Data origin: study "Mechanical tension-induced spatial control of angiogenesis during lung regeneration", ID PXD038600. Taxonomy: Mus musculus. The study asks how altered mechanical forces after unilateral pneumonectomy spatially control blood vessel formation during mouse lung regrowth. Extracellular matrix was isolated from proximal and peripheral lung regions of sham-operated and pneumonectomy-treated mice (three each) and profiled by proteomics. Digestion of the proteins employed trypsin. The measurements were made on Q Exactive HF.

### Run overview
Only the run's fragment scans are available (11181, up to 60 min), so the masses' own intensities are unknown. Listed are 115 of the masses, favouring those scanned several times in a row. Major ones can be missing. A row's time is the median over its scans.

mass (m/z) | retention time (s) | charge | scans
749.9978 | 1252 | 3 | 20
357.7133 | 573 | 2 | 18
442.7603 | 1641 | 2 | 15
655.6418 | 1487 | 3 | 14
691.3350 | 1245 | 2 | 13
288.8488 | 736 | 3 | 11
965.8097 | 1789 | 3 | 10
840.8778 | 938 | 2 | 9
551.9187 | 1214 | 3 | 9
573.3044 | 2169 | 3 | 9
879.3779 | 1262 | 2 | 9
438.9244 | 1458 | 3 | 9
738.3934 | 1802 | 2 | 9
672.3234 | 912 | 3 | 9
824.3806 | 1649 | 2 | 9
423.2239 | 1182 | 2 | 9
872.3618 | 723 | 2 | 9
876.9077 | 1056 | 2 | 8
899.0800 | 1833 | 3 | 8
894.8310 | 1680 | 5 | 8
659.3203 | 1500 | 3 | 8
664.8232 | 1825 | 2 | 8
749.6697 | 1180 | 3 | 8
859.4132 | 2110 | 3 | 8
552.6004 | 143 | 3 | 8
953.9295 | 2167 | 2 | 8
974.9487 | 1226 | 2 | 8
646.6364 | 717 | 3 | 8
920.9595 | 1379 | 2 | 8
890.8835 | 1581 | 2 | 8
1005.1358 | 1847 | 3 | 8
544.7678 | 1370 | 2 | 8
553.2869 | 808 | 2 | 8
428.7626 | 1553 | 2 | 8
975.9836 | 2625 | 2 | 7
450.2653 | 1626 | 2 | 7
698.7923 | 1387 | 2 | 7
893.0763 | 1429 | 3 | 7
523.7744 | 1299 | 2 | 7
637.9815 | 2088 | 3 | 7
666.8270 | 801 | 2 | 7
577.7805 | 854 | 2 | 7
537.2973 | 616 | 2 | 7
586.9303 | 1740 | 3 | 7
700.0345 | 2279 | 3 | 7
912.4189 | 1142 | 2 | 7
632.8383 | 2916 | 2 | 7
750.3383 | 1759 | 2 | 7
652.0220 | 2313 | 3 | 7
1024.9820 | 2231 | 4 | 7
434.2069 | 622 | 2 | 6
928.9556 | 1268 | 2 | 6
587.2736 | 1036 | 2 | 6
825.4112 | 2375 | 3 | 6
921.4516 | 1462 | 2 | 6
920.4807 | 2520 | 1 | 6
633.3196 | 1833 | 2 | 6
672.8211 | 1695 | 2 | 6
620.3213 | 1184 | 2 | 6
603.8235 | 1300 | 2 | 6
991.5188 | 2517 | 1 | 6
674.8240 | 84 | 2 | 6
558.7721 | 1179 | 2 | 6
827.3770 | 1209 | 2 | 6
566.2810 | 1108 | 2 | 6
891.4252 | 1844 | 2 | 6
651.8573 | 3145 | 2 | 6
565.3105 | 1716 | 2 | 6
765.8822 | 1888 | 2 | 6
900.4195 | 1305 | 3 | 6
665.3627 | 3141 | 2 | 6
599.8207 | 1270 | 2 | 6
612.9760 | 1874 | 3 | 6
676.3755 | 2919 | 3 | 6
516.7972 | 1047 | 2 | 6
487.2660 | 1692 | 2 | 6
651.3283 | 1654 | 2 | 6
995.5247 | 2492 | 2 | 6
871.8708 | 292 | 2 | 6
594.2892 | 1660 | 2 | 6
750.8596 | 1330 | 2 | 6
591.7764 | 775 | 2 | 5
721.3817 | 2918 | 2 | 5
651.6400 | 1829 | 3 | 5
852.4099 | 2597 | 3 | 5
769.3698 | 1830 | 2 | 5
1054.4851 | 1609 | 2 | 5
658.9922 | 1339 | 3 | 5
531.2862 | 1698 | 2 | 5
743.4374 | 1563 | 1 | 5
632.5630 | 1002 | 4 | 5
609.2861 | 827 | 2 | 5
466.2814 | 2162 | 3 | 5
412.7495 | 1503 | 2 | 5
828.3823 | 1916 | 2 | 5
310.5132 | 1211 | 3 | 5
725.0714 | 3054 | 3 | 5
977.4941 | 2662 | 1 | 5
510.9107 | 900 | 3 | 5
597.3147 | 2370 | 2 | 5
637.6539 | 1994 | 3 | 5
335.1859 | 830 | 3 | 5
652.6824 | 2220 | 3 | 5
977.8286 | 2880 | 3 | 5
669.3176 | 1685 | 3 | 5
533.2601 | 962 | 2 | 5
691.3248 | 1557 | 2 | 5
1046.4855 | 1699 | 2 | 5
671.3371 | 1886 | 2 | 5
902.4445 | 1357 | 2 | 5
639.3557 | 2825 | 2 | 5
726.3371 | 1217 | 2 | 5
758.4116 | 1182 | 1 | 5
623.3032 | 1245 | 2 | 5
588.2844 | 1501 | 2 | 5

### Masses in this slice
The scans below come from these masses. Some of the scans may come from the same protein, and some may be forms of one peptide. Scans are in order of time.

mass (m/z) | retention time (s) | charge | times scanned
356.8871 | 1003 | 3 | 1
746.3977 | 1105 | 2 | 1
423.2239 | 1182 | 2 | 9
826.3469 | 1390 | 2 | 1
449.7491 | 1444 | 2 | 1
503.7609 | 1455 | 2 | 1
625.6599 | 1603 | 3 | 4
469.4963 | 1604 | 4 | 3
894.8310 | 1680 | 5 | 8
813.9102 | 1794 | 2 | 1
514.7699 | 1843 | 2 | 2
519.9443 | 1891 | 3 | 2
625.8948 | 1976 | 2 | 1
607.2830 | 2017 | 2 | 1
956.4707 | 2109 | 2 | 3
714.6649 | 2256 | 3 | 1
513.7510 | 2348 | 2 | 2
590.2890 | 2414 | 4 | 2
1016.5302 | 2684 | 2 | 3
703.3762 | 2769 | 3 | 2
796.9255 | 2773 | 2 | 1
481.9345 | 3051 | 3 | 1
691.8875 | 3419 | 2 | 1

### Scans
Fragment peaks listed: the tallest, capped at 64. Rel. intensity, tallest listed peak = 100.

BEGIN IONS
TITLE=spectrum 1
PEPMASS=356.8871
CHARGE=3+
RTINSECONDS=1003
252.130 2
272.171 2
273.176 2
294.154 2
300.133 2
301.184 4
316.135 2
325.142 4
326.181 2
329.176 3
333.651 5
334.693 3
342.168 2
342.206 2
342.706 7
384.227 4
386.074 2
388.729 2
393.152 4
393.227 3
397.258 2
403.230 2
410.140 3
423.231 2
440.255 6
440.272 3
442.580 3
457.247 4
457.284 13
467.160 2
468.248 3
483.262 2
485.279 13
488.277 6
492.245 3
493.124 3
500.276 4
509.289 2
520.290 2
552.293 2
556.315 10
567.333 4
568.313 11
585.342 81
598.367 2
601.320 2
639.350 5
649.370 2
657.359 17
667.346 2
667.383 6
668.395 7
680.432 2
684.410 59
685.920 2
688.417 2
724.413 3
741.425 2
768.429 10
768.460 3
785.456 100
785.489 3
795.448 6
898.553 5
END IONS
Hits:
* AVITVQRPGK (confidence 0.99)
Annotation: y3 = 301.184; y6^2 = 342.706; y7-H2O^2 = 384.227; y7^2 = 393.227; y4-NH3 = 440.255; y4 = 457.284; internal TVQR = 485.279; y5-NH3 = 568.313; y5 = 585.342; y6-NH3 = 667.383; y6 = 684.410; y7-NH3 = 768.429; b7 = 768.460; y7 = 785.456

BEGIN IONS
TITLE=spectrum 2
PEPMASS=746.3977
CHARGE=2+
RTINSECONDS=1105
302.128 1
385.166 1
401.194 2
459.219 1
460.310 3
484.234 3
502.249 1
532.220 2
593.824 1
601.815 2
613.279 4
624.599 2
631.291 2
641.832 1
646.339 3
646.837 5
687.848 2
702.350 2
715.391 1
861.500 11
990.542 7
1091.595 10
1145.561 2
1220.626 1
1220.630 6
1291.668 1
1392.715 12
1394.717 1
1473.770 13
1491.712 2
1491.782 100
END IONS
Hits: no confident match

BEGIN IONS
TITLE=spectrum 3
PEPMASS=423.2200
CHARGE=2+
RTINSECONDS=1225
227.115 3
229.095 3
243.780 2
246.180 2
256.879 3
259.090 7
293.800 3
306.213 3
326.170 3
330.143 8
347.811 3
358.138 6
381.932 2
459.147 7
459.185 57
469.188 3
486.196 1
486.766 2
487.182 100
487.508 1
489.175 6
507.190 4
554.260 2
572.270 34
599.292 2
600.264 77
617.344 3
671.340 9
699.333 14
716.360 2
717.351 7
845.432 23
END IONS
Hits: no peptide assigned

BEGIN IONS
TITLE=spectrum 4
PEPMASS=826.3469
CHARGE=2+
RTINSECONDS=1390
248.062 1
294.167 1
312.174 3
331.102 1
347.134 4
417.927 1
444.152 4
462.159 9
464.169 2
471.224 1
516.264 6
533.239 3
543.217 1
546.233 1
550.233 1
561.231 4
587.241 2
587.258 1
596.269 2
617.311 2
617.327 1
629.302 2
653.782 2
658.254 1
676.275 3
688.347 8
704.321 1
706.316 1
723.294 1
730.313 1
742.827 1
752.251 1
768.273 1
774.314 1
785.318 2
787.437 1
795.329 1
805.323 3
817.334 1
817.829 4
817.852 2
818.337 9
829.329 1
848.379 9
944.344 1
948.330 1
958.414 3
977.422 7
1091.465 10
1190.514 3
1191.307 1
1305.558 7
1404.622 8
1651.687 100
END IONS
Hits:
* SC[+57.0215]VDVNEC[+57.0215]ATGFHR (confidence 0.99)
Annotation: y2-H2O = 294.167; y2 = 312.174; b3 = 347.134; b4-H2O = 444.152; b4 = 462.159; y4 = 516.264; b5-H2O = 543.217; y9^2 = 546.233; b5 = 561.231; y10-NH3^2 = 587.258; y5 = 617.311; b6-NH3 = 658.254; y6 = 688.347; y13-NH3^2 = 774.314; precursor-H2O^2 = 817.334; precursor-NH3^2 = 817.829; y7 = 848.379; y8 = 977.422; y9 = 1091.465; y10 = 1190.514; y11 = 1305.558; y12 = 1404.622; precursor = 1651.687

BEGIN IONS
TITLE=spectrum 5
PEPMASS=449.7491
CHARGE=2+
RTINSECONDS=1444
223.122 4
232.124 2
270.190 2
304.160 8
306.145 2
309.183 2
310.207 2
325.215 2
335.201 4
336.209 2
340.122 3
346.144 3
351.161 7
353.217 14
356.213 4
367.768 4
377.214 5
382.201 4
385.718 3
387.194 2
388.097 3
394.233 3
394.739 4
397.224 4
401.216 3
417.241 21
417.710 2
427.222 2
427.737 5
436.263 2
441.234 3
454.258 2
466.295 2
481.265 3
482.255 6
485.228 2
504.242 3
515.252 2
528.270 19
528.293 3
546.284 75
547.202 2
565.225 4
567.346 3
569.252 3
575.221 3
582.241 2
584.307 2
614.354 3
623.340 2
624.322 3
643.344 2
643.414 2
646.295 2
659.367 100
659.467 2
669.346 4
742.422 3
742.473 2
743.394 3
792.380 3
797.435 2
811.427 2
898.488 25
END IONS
Hits:
* [-17.0265]-QKLELER (confidence 0.98)
Annotation: y2 = 304.160; a3 = 325.215; b3-H2O = 335.201; b3 = 353.217; internal LEL = 356.213; y6-NH3^2 = 385.718; y6^2 = 394.233; y3 = 417.241; precursor-NH3^2 = 441.234; b4 = 482.255; y4-H2O = 528.270; y4 = 546.284; y5 = 659.367; precursor = 898.488

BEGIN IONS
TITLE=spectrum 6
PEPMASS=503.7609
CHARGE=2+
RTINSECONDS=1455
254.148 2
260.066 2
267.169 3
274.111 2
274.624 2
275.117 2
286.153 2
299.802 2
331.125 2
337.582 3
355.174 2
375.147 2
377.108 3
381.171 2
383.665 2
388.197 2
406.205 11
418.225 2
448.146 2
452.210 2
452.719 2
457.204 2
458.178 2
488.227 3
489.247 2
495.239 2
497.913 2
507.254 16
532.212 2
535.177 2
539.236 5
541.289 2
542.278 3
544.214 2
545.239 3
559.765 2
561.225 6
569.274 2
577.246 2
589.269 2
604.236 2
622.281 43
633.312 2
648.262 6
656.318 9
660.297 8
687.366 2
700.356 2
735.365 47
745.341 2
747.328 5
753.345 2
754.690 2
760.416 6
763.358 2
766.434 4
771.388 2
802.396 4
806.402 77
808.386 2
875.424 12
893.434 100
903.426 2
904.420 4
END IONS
Hits:
* ISALDTC[+57.0215]VK (confidence 0.99)
Annotation: b3-H2O = 254.148; internal DTC[+57.0215] = 377.108; y3-H2O = 388.197; y3 = 406.205; y4-H2O = 489.247; y4 = 507.254; y5 = 622.281; y6 = 735.365; y7 = 806.402; y8-H2O = 875.424; y8 = 893.434

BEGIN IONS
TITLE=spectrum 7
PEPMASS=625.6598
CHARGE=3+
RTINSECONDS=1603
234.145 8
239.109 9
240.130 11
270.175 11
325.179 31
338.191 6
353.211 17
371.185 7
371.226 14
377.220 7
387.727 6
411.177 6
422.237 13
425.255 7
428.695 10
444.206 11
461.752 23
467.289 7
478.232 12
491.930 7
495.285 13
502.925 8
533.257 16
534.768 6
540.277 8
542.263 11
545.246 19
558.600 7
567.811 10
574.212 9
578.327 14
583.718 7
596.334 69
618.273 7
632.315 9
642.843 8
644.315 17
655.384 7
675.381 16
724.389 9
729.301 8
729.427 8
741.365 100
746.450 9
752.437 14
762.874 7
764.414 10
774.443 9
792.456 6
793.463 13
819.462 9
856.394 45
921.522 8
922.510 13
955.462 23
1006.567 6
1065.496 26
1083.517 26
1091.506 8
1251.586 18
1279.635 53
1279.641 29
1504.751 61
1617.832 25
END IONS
Hits:
* EKLPQPVQVDPVTHC[+57.0215]K (confidence 0.99)
Annotation: b2-H2O = 240.130; b6-H2O^2 = 338.191; b3-H2O = 353.211; y6^2 = 371.185; b3 = 371.226; b7-H2O^2 = 387.727; internal PQPV = 422.237; y7^2 = 428.695; y3 = 444.206; y8^2 = 478.232; y9-H2O^2 = 533.257; y9^2 = 542.263; y4 = 545.246; b10^2 = 567.811; b5-H2O = 578.327; b5 = 596.334; y5 = 644.315; b6-H2O = 675.381; y6 = 741.365; b7-H2O = 774.443; b7 = 792.456; y7 = 856.394; y8 = 955.462; y9-H2O = 1065.496; y9 = 1083.517; y11 = 1279.641; y13 = 1504.751; y14 = 1617.832

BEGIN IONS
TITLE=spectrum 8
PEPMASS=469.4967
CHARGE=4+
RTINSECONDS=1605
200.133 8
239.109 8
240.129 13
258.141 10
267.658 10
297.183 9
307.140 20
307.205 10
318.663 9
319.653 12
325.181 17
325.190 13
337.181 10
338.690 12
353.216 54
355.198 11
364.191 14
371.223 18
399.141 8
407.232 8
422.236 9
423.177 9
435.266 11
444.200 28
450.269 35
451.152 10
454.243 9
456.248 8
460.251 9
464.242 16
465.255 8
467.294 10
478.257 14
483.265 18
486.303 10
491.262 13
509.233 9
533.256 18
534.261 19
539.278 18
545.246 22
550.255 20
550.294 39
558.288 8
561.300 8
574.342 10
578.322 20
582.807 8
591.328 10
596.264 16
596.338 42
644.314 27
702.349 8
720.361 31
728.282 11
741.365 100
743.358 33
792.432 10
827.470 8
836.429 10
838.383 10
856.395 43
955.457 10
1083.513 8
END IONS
Same neutral mass as scan 7, at another charge and at about the same time. The peaks in common include scan 7's b5, y3, y4, y5, y6, y7, y8 and y9.
Hits:
* EKLPQPVQVDPVTHC[+57.0215]K (confidence 0.99)
Annotation: b2-H2O = 240.129; b2 = 258.141; y2 = 307.140; internal QPV = 325.181; b6-NH3^2 = 338.690; b3-H2O = 353.216; b3 = 371.223; internal THC[+57.0215] = 399.141; internal PQPV = 422.236; y3 = 444.200; b4-H2O = 450.269; internal KLPQ = 467.294; y9-H2O^2 = 533.256; internal PVQVD = 539.278; y4 = 545.246; internal PQPVQ = 550.294; b5-H2O = 578.322; b5 = 596.338; y5 = 644.314; y6 = 741.365; y7-H2O = 838.383; y7 = 856.395; y8 = 955.457; y9 = 1083.513

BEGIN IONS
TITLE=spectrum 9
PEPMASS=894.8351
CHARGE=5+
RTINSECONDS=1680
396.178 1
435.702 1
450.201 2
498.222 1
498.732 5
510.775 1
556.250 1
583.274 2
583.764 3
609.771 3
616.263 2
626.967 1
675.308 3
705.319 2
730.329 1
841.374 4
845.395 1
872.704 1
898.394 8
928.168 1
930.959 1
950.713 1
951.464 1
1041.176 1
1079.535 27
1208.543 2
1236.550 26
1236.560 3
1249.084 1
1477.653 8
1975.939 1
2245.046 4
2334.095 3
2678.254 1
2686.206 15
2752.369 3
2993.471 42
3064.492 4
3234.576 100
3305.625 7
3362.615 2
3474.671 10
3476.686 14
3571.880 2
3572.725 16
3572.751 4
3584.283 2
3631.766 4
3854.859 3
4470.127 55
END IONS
Hits: unknown

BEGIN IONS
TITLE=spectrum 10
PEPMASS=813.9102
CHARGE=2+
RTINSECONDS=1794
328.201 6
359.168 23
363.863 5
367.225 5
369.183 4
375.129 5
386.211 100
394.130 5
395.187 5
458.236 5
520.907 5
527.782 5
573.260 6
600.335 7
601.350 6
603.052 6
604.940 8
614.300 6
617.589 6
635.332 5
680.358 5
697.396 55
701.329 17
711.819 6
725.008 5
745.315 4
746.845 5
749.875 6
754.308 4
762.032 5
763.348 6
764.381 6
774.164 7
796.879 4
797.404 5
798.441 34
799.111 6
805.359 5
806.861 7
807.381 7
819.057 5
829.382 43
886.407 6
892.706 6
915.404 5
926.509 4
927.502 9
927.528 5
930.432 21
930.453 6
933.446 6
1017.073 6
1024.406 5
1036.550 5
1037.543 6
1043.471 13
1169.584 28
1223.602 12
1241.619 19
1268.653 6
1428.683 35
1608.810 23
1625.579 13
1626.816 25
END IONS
Hits:
* VVC[+57.0215]VDQQTPTIPNR (confidence 0.99)
Annotation: b3 = 359.168; y3-NH3 = 369.183; internal C[+57.0215]VD = 375.129; y3 = 386.211; b4 = 458.236; y9^2 = 527.782; b5 = 573.260; y5 = 600.335; y6-NH3 = 680.358; y6 = 697.396; b6 = 701.329; y13^2 = 764.381; y7 = 798.441; b7 = 829.382; y8 = 926.509; b8 = 930.432; y9-H2O = 1036.550; y9-NH3 = 1037.543; y10 = 1169.584; b11-H2O = 1223.602; b11 = 1241.619; y11 = 1268.653; y12 = 1428.683; precursor = 1626.816

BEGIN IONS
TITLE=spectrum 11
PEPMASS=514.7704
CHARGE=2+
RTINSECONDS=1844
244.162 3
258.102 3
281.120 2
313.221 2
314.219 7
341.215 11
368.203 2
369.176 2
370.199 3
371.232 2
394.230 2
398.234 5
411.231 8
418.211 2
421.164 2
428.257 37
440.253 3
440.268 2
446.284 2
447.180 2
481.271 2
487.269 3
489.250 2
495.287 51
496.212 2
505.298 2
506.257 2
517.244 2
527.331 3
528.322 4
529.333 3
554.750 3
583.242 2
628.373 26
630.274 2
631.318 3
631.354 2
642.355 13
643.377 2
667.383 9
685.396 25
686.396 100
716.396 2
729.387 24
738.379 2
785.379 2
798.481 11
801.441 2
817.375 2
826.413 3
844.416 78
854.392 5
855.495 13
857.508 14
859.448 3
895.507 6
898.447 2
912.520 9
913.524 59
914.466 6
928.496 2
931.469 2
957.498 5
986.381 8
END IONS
Hits:
* ALDSFPGPPK (confidence 0.99)
Annotation: y2 = 244.162; y3 = 341.215; b4-H2O = 369.176; y4 = 398.234; y5 = 495.287; precursor-NH3^2 = 506.257; y6 = 642.355; y7 = 729.387; b8 = 785.379; y8-H2O = 826.413; y8 = 844.416; y9 = 957.498

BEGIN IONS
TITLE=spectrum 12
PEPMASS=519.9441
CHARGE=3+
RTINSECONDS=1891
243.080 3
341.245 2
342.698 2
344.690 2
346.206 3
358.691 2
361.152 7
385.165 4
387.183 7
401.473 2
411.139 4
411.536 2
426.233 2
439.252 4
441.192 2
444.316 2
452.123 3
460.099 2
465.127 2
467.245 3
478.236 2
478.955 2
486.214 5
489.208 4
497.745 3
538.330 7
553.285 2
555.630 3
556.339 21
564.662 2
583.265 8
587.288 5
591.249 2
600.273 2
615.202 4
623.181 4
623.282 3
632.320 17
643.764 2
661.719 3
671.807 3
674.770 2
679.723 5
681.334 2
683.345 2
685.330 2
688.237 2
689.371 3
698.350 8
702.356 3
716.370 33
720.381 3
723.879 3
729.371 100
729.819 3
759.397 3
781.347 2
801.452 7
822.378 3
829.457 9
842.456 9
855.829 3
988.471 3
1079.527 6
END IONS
Hits:
* KVQSLC[+57.0215]IPLDQEK (confidence 0.90)
Annotation: b6^2 = 358.691; internal SLC[+57.0215] = 361.152; y3-NH3 = 387.183; b4-NH3 = 426.233; internal IPLD = 439.252; internal LDQE = 486.214; internal QSLC[+57.0215] = 489.208; b5-H2O = 538.330; b5 = 556.339; internal PLDQE = 583.265; y5 = 632.320; b6 = 716.370; y6 = 729.371; b7 = 829.457; y7 = 842.456

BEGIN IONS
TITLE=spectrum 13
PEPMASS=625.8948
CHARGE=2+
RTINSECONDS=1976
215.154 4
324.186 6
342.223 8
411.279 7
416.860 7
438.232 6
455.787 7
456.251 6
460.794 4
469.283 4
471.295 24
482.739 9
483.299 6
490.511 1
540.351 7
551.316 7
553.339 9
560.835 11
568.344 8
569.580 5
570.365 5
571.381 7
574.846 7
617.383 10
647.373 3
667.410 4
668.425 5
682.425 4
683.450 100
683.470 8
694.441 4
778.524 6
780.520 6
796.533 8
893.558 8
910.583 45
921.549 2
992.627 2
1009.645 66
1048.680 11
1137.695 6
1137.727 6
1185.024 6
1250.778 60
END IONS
Hits:
* LQVNILVKPAR (confidence 0.99)
Annotation: b3-NH3 = 324.186; y6^2 = 342.223; b4-NH3 = 438.232; y8^2 = 455.787; y4 = 471.295; b5-NH3 = 551.316; y5-NH3 = 553.339; y10-NH3^2 = 560.835; b5 = 568.344; y5 = 570.365; precursor-NH3^2 = 617.383; y6 = 683.450; y7 = 796.533; y8-NH3 = 893.558; y8 = 910.583; y9-NH3 = 992.627; y9 = 1009.645; y10 = 1137.695; precursor = 1250.778

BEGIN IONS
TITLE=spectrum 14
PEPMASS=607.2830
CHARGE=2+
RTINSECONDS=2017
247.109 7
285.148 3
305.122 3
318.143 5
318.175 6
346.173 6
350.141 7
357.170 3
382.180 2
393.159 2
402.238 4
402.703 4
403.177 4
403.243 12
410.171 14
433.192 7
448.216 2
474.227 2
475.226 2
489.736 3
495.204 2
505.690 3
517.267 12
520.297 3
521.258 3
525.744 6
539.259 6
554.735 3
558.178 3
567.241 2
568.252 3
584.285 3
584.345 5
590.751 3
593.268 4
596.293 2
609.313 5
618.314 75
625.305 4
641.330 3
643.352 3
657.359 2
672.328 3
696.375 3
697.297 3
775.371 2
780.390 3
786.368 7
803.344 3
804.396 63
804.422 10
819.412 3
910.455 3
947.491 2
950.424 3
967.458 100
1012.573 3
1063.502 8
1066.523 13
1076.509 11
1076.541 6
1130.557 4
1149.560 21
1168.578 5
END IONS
Hits:
* M[+15.9949]VYWTDVAGR (confidence 0.99)
Annotation: b2 = 247.109; b3-CH4SO = 346.173; a3 = 382.180; y4 = 402.238; y7^2 = 402.703; b3 = 410.171; y8-H2O^2 = 475.226; y5 = 517.267; y6 = 618.314; b5 = 697.297; y7 = 804.396; y8-NH3 = 950.424; y8 = 967.458; y9 = 1066.523

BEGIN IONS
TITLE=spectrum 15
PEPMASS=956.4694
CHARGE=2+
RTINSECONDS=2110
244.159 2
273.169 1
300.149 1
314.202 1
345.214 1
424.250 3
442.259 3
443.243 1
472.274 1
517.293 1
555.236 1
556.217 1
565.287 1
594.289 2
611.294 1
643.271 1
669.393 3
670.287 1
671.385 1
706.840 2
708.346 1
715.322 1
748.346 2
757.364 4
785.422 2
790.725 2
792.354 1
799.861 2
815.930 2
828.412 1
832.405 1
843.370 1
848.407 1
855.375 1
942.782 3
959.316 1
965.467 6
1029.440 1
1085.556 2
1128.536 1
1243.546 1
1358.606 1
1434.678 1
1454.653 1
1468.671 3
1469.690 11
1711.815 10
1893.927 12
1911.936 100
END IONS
Hits: no peptide assigned

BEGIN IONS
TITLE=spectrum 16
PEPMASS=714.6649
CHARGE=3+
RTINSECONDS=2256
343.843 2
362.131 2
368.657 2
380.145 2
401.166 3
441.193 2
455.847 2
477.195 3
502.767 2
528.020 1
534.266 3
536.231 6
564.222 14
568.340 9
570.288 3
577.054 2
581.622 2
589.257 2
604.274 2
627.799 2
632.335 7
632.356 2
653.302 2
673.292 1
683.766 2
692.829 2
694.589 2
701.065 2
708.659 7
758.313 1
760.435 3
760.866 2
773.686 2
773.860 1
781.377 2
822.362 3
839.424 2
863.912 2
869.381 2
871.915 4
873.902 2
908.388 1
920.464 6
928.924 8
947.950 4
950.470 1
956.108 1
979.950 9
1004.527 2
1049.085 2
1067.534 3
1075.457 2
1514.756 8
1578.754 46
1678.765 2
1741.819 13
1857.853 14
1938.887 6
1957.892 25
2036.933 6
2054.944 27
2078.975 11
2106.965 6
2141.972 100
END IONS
Hits:
* SPTDYPVEDAFC[+57.0215]KPQLM[+15.9949]K (confidence 0.99)
Annotation: internal TDY-H2O = 362.131; internal TDY = 380.145; b4 = 401.166; internal PVED = 441.193; internal PTDY = 477.195; y8^2 = 534.266; a5 = 536.231; b5 = 564.222; y5-CH4SO = 568.340; y5 = 632.335; y16^3 = 653.302; precursor-H2O^3 = 708.659; y6 = 760.435; y13-NH3^2 = 781.377; y7 = 920.464; y15^2 = 928.924; y8 = 1067.534; b10 = 1075.457; y13-CH4SO = 1514.756; y13 = 1578.754; y14 = 1741.819; y16 = 1957.892; y17-H2O = 2036.933; y17 = 2054.944; precursor = 2141.972

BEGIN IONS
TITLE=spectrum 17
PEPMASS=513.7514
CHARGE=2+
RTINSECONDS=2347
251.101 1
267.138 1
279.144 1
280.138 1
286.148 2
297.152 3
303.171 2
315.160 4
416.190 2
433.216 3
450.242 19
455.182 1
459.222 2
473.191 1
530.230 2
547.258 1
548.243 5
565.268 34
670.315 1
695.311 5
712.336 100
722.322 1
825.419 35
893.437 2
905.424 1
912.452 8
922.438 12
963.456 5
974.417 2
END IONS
Hits:
* NSLFDFQR (confidence 0.99)
Annotation: y2-NH3 = 286.148; b3-H2O = 297.152; y2 = 303.171; y3-NH3 = 433.216; y3 = 450.242; y4-H2O = 547.258; y4-NH3 = 548.243; y4 = 565.268; y5-NH3 = 695.311; y5 = 712.336; y6 = 825.419; y7 = 912.452

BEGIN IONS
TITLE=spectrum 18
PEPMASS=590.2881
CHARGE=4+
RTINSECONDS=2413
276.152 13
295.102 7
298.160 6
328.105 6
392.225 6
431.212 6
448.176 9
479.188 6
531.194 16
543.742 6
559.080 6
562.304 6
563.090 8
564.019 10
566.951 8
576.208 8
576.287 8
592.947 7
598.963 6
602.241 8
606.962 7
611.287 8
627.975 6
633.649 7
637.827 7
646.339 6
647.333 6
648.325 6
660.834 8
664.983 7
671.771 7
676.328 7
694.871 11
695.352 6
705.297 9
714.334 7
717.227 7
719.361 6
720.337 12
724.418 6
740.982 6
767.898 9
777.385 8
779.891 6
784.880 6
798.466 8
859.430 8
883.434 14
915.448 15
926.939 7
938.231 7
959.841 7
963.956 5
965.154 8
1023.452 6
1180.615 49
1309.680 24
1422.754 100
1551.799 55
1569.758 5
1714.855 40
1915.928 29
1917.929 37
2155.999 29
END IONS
Hits:
* ALEESNYELEGKIKEWYEK (confidence 0.90)
Annotation: y2 = 276.152; internal EWY = 479.188; y8^2 = 562.304; y10-H2O^2 = 646.339; y12-NH3^2 = 767.898; y9 = 1180.615; y10 = 1309.680; y11 = 1422.754; y12 = 1551.799; y13 = 1714.855; y15 = 1915.928; y17-H2O = 2155.999

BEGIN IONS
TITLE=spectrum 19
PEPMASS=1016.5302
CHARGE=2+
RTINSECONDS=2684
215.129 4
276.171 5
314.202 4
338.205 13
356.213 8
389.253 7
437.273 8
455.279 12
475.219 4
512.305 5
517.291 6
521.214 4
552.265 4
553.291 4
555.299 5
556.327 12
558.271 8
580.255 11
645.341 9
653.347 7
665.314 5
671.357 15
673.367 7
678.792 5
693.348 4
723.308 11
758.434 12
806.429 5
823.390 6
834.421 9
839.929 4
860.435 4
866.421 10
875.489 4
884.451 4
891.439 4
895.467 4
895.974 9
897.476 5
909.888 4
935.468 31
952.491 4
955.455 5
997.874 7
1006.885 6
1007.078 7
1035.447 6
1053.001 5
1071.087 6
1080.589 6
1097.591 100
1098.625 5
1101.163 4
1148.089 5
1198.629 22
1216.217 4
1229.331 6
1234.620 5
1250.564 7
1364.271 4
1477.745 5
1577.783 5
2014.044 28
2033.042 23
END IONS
Hits:
* EIIVTDYTPQNLQELQK (confidence 0.99)
Annotation: b3-H2O = 338.205; b3 = 356.213; b4-H2O = 437.273; b4 = 455.279; y4 = 517.291; b5 = 556.327; y5 = 645.341; b6-H2O = 653.347; b6 = 671.357; y6 = 758.434; b7 = 834.421; y15^2 = 895.467; b8 = 935.468; y9-NH3 = 1080.589; y9 = 1097.591; y10 = 1198.629; y13 = 1577.783

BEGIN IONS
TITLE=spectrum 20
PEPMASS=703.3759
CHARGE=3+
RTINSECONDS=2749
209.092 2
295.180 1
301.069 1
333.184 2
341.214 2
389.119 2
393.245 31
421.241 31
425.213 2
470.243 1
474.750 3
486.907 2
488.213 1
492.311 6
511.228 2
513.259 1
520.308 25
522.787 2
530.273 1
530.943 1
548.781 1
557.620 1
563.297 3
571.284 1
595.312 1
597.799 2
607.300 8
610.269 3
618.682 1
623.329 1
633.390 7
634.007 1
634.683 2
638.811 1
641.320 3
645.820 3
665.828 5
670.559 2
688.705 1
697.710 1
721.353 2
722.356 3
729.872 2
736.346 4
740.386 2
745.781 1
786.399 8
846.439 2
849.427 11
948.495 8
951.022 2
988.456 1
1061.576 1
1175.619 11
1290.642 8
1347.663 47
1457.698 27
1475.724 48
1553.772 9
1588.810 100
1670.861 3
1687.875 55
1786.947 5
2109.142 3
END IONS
Hits: no peptide assigned

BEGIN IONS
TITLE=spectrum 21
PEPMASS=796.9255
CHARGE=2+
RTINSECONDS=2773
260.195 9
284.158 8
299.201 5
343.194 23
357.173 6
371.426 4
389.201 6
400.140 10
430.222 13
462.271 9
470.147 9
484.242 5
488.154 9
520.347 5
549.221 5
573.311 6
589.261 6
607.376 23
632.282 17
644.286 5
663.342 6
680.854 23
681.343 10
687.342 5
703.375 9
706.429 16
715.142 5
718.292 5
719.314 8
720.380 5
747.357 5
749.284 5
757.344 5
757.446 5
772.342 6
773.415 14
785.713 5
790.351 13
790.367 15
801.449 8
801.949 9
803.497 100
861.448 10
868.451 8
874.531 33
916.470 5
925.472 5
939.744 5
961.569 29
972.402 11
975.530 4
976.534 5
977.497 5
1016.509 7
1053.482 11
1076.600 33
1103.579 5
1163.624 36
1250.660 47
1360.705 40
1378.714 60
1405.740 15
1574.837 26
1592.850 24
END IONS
Hits:
* TLQSSDSAPVSFLLK (confidence 0.99)
Annotation: y2 = 260.195; internal PVS = 284.158; b3 = 343.194; b4 = 430.222; y4 = 520.347; y11-H2O^2 = 573.311; y5 = 607.376; b6 = 632.282; y13-H2O^2 = 680.854; y13-NH3^2 = 681.343; b7 = 719.314; b8-H2O = 772.342; b8 = 790.351; y7 = 803.497; y8 = 874.531; y9 = 961.569; y10 = 1076.600; y11 = 1163.624; y12 = 1250.660; y13-H2O = 1360.705; y13 = 1378.714; precursor = 1592.850

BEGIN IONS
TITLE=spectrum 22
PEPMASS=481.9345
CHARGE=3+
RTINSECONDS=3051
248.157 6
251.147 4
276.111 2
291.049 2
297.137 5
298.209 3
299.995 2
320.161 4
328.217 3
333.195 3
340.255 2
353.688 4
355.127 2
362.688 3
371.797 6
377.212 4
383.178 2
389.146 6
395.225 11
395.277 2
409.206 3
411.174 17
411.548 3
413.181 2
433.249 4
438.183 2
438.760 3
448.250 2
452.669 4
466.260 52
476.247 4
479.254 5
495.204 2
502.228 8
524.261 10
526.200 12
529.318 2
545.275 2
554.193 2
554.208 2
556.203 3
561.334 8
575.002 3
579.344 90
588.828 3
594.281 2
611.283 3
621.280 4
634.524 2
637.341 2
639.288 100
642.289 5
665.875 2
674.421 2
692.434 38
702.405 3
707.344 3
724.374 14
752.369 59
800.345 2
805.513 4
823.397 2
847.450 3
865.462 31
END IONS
Hits:
* IHC[+57.0215]LDILLAFTK (confidence 0.99)
Annotation: y2 = 248.157; b2 = 251.147; internal LLA = 298.209; internal ILL = 340.255; y3-H2O = 377.212; a3 = 383.178; internal C[+57.0215]LD = 389.146; y3 = 395.225; b3 = 411.174; y4-H2O = 448.250; y4 = 466.260; internal C[+57.0215]LDI = 502.228; b4 = 524.261; internal HC[+57.0215]LD = 526.200; y5-H2O = 561.334; y5 = 579.344; y10-NH3^2 = 588.828; b5-H2O = 621.280; b5 = 639.288; y6-H2O = 674.421; y6 = 692.434; a6 = 724.374; b6 = 752.369; y7 = 805.513; b7-H2O = 847.450; b7 = 865.462

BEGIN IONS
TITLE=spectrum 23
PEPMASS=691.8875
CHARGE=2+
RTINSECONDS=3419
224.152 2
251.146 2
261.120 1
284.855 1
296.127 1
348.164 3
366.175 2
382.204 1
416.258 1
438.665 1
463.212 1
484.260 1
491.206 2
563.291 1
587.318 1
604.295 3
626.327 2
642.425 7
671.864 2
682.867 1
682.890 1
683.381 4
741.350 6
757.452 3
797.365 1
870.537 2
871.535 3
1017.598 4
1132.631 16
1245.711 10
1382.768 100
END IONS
Hits:
* HLDFLDILLGAR (confidence 0.99)
Annotation: b2 = 251.146; b3-H2O = 348.164; b3 = 366.175; y4 = 416.258; b8^2 = 484.260; b5 = 626.327; y6 = 642.425; precursor-H2O^2 = 682.890; precursor-NH3^2 = 683.381; b6 = 741.350; y7 = 757.452; y8 = 870.537; y9 = 1017.598; y10 = 1132.631; y11 = 1245.711; precursor = 1382.768

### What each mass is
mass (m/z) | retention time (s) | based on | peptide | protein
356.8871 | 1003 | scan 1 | AVITVQRPGK | Lamb1
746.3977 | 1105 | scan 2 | unlabelled | -
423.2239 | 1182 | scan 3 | unlabelled | -
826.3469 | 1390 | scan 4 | SC[+57.0215]VDVNEC[+57.0215]ATGFHR | Nid2
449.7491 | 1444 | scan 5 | [-17.0265]-QKLELER | Plvap (or a close relative)
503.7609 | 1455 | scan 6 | ISALDTC[+57.0215]VK | Plvap
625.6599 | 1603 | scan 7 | EKLPQPVQVDPVTHC[+57.0215]K | Itgb1
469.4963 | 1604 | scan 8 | EKLPQPVQVDPVTHC[+57.0215]K | Itgb1
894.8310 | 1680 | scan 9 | unlabelled | -
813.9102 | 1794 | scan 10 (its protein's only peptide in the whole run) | VVC[+57.0215]VDQQTPTIPNR | Acvrl1 (rests on one peptide)
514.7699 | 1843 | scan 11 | ALDSFPGPPK | Cyp4b1
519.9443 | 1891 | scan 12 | KVQSLC[+57.0215]IPLDQEK | Plvap
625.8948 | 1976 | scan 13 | LQVNILVKPAR | Cd36
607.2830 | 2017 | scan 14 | M[+15.9949]VYWTDVAGR | Nid2
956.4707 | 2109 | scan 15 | unlabelled | -
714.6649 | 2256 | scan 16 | SPTDYPVEDAFC[+57.0215]KPQLM[+15.9949]K | Gprc5a
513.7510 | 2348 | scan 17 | NSLFDFQR | Fga
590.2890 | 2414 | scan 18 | ALEESNYELEGKIKEWYEK | KRT10 of Homo sapiens (or a close relative), a contaminant
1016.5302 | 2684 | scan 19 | EIIVTDYTPQNLQELQK | Inmt
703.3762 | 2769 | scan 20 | unlabelled | -
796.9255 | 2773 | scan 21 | TLQSSDSAPVSFLLK | Fmo2
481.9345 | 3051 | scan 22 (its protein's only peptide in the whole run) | IHC[+57.0215]LDILLAFTK | Scn7a (rests on one peptide)
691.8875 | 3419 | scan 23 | HLDFLDILLGAR | Cyp4b1

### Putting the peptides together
- Scans 4 and 14: 2 peptides of Nidogen-2 (Nid2, O88322). These scans cover residues 821-834 and 1183-1192 of its 1403 residues.
- Scans 5, 6 and 12: 3 peptides of Plasmalemma vesicle-associated protein (Plvap, Q91VC4). These scans cover residues 219-231, 304-310 and 380-388 of its 438 residues. 1 of the peptides could also come from a close relative.
- Scans 11 and 23: 2 peptides of Cytochrome P450 4B1 (Cyp4b1, Q64462). These scans cover residues 42-51 and 282-293 of its 511 residues.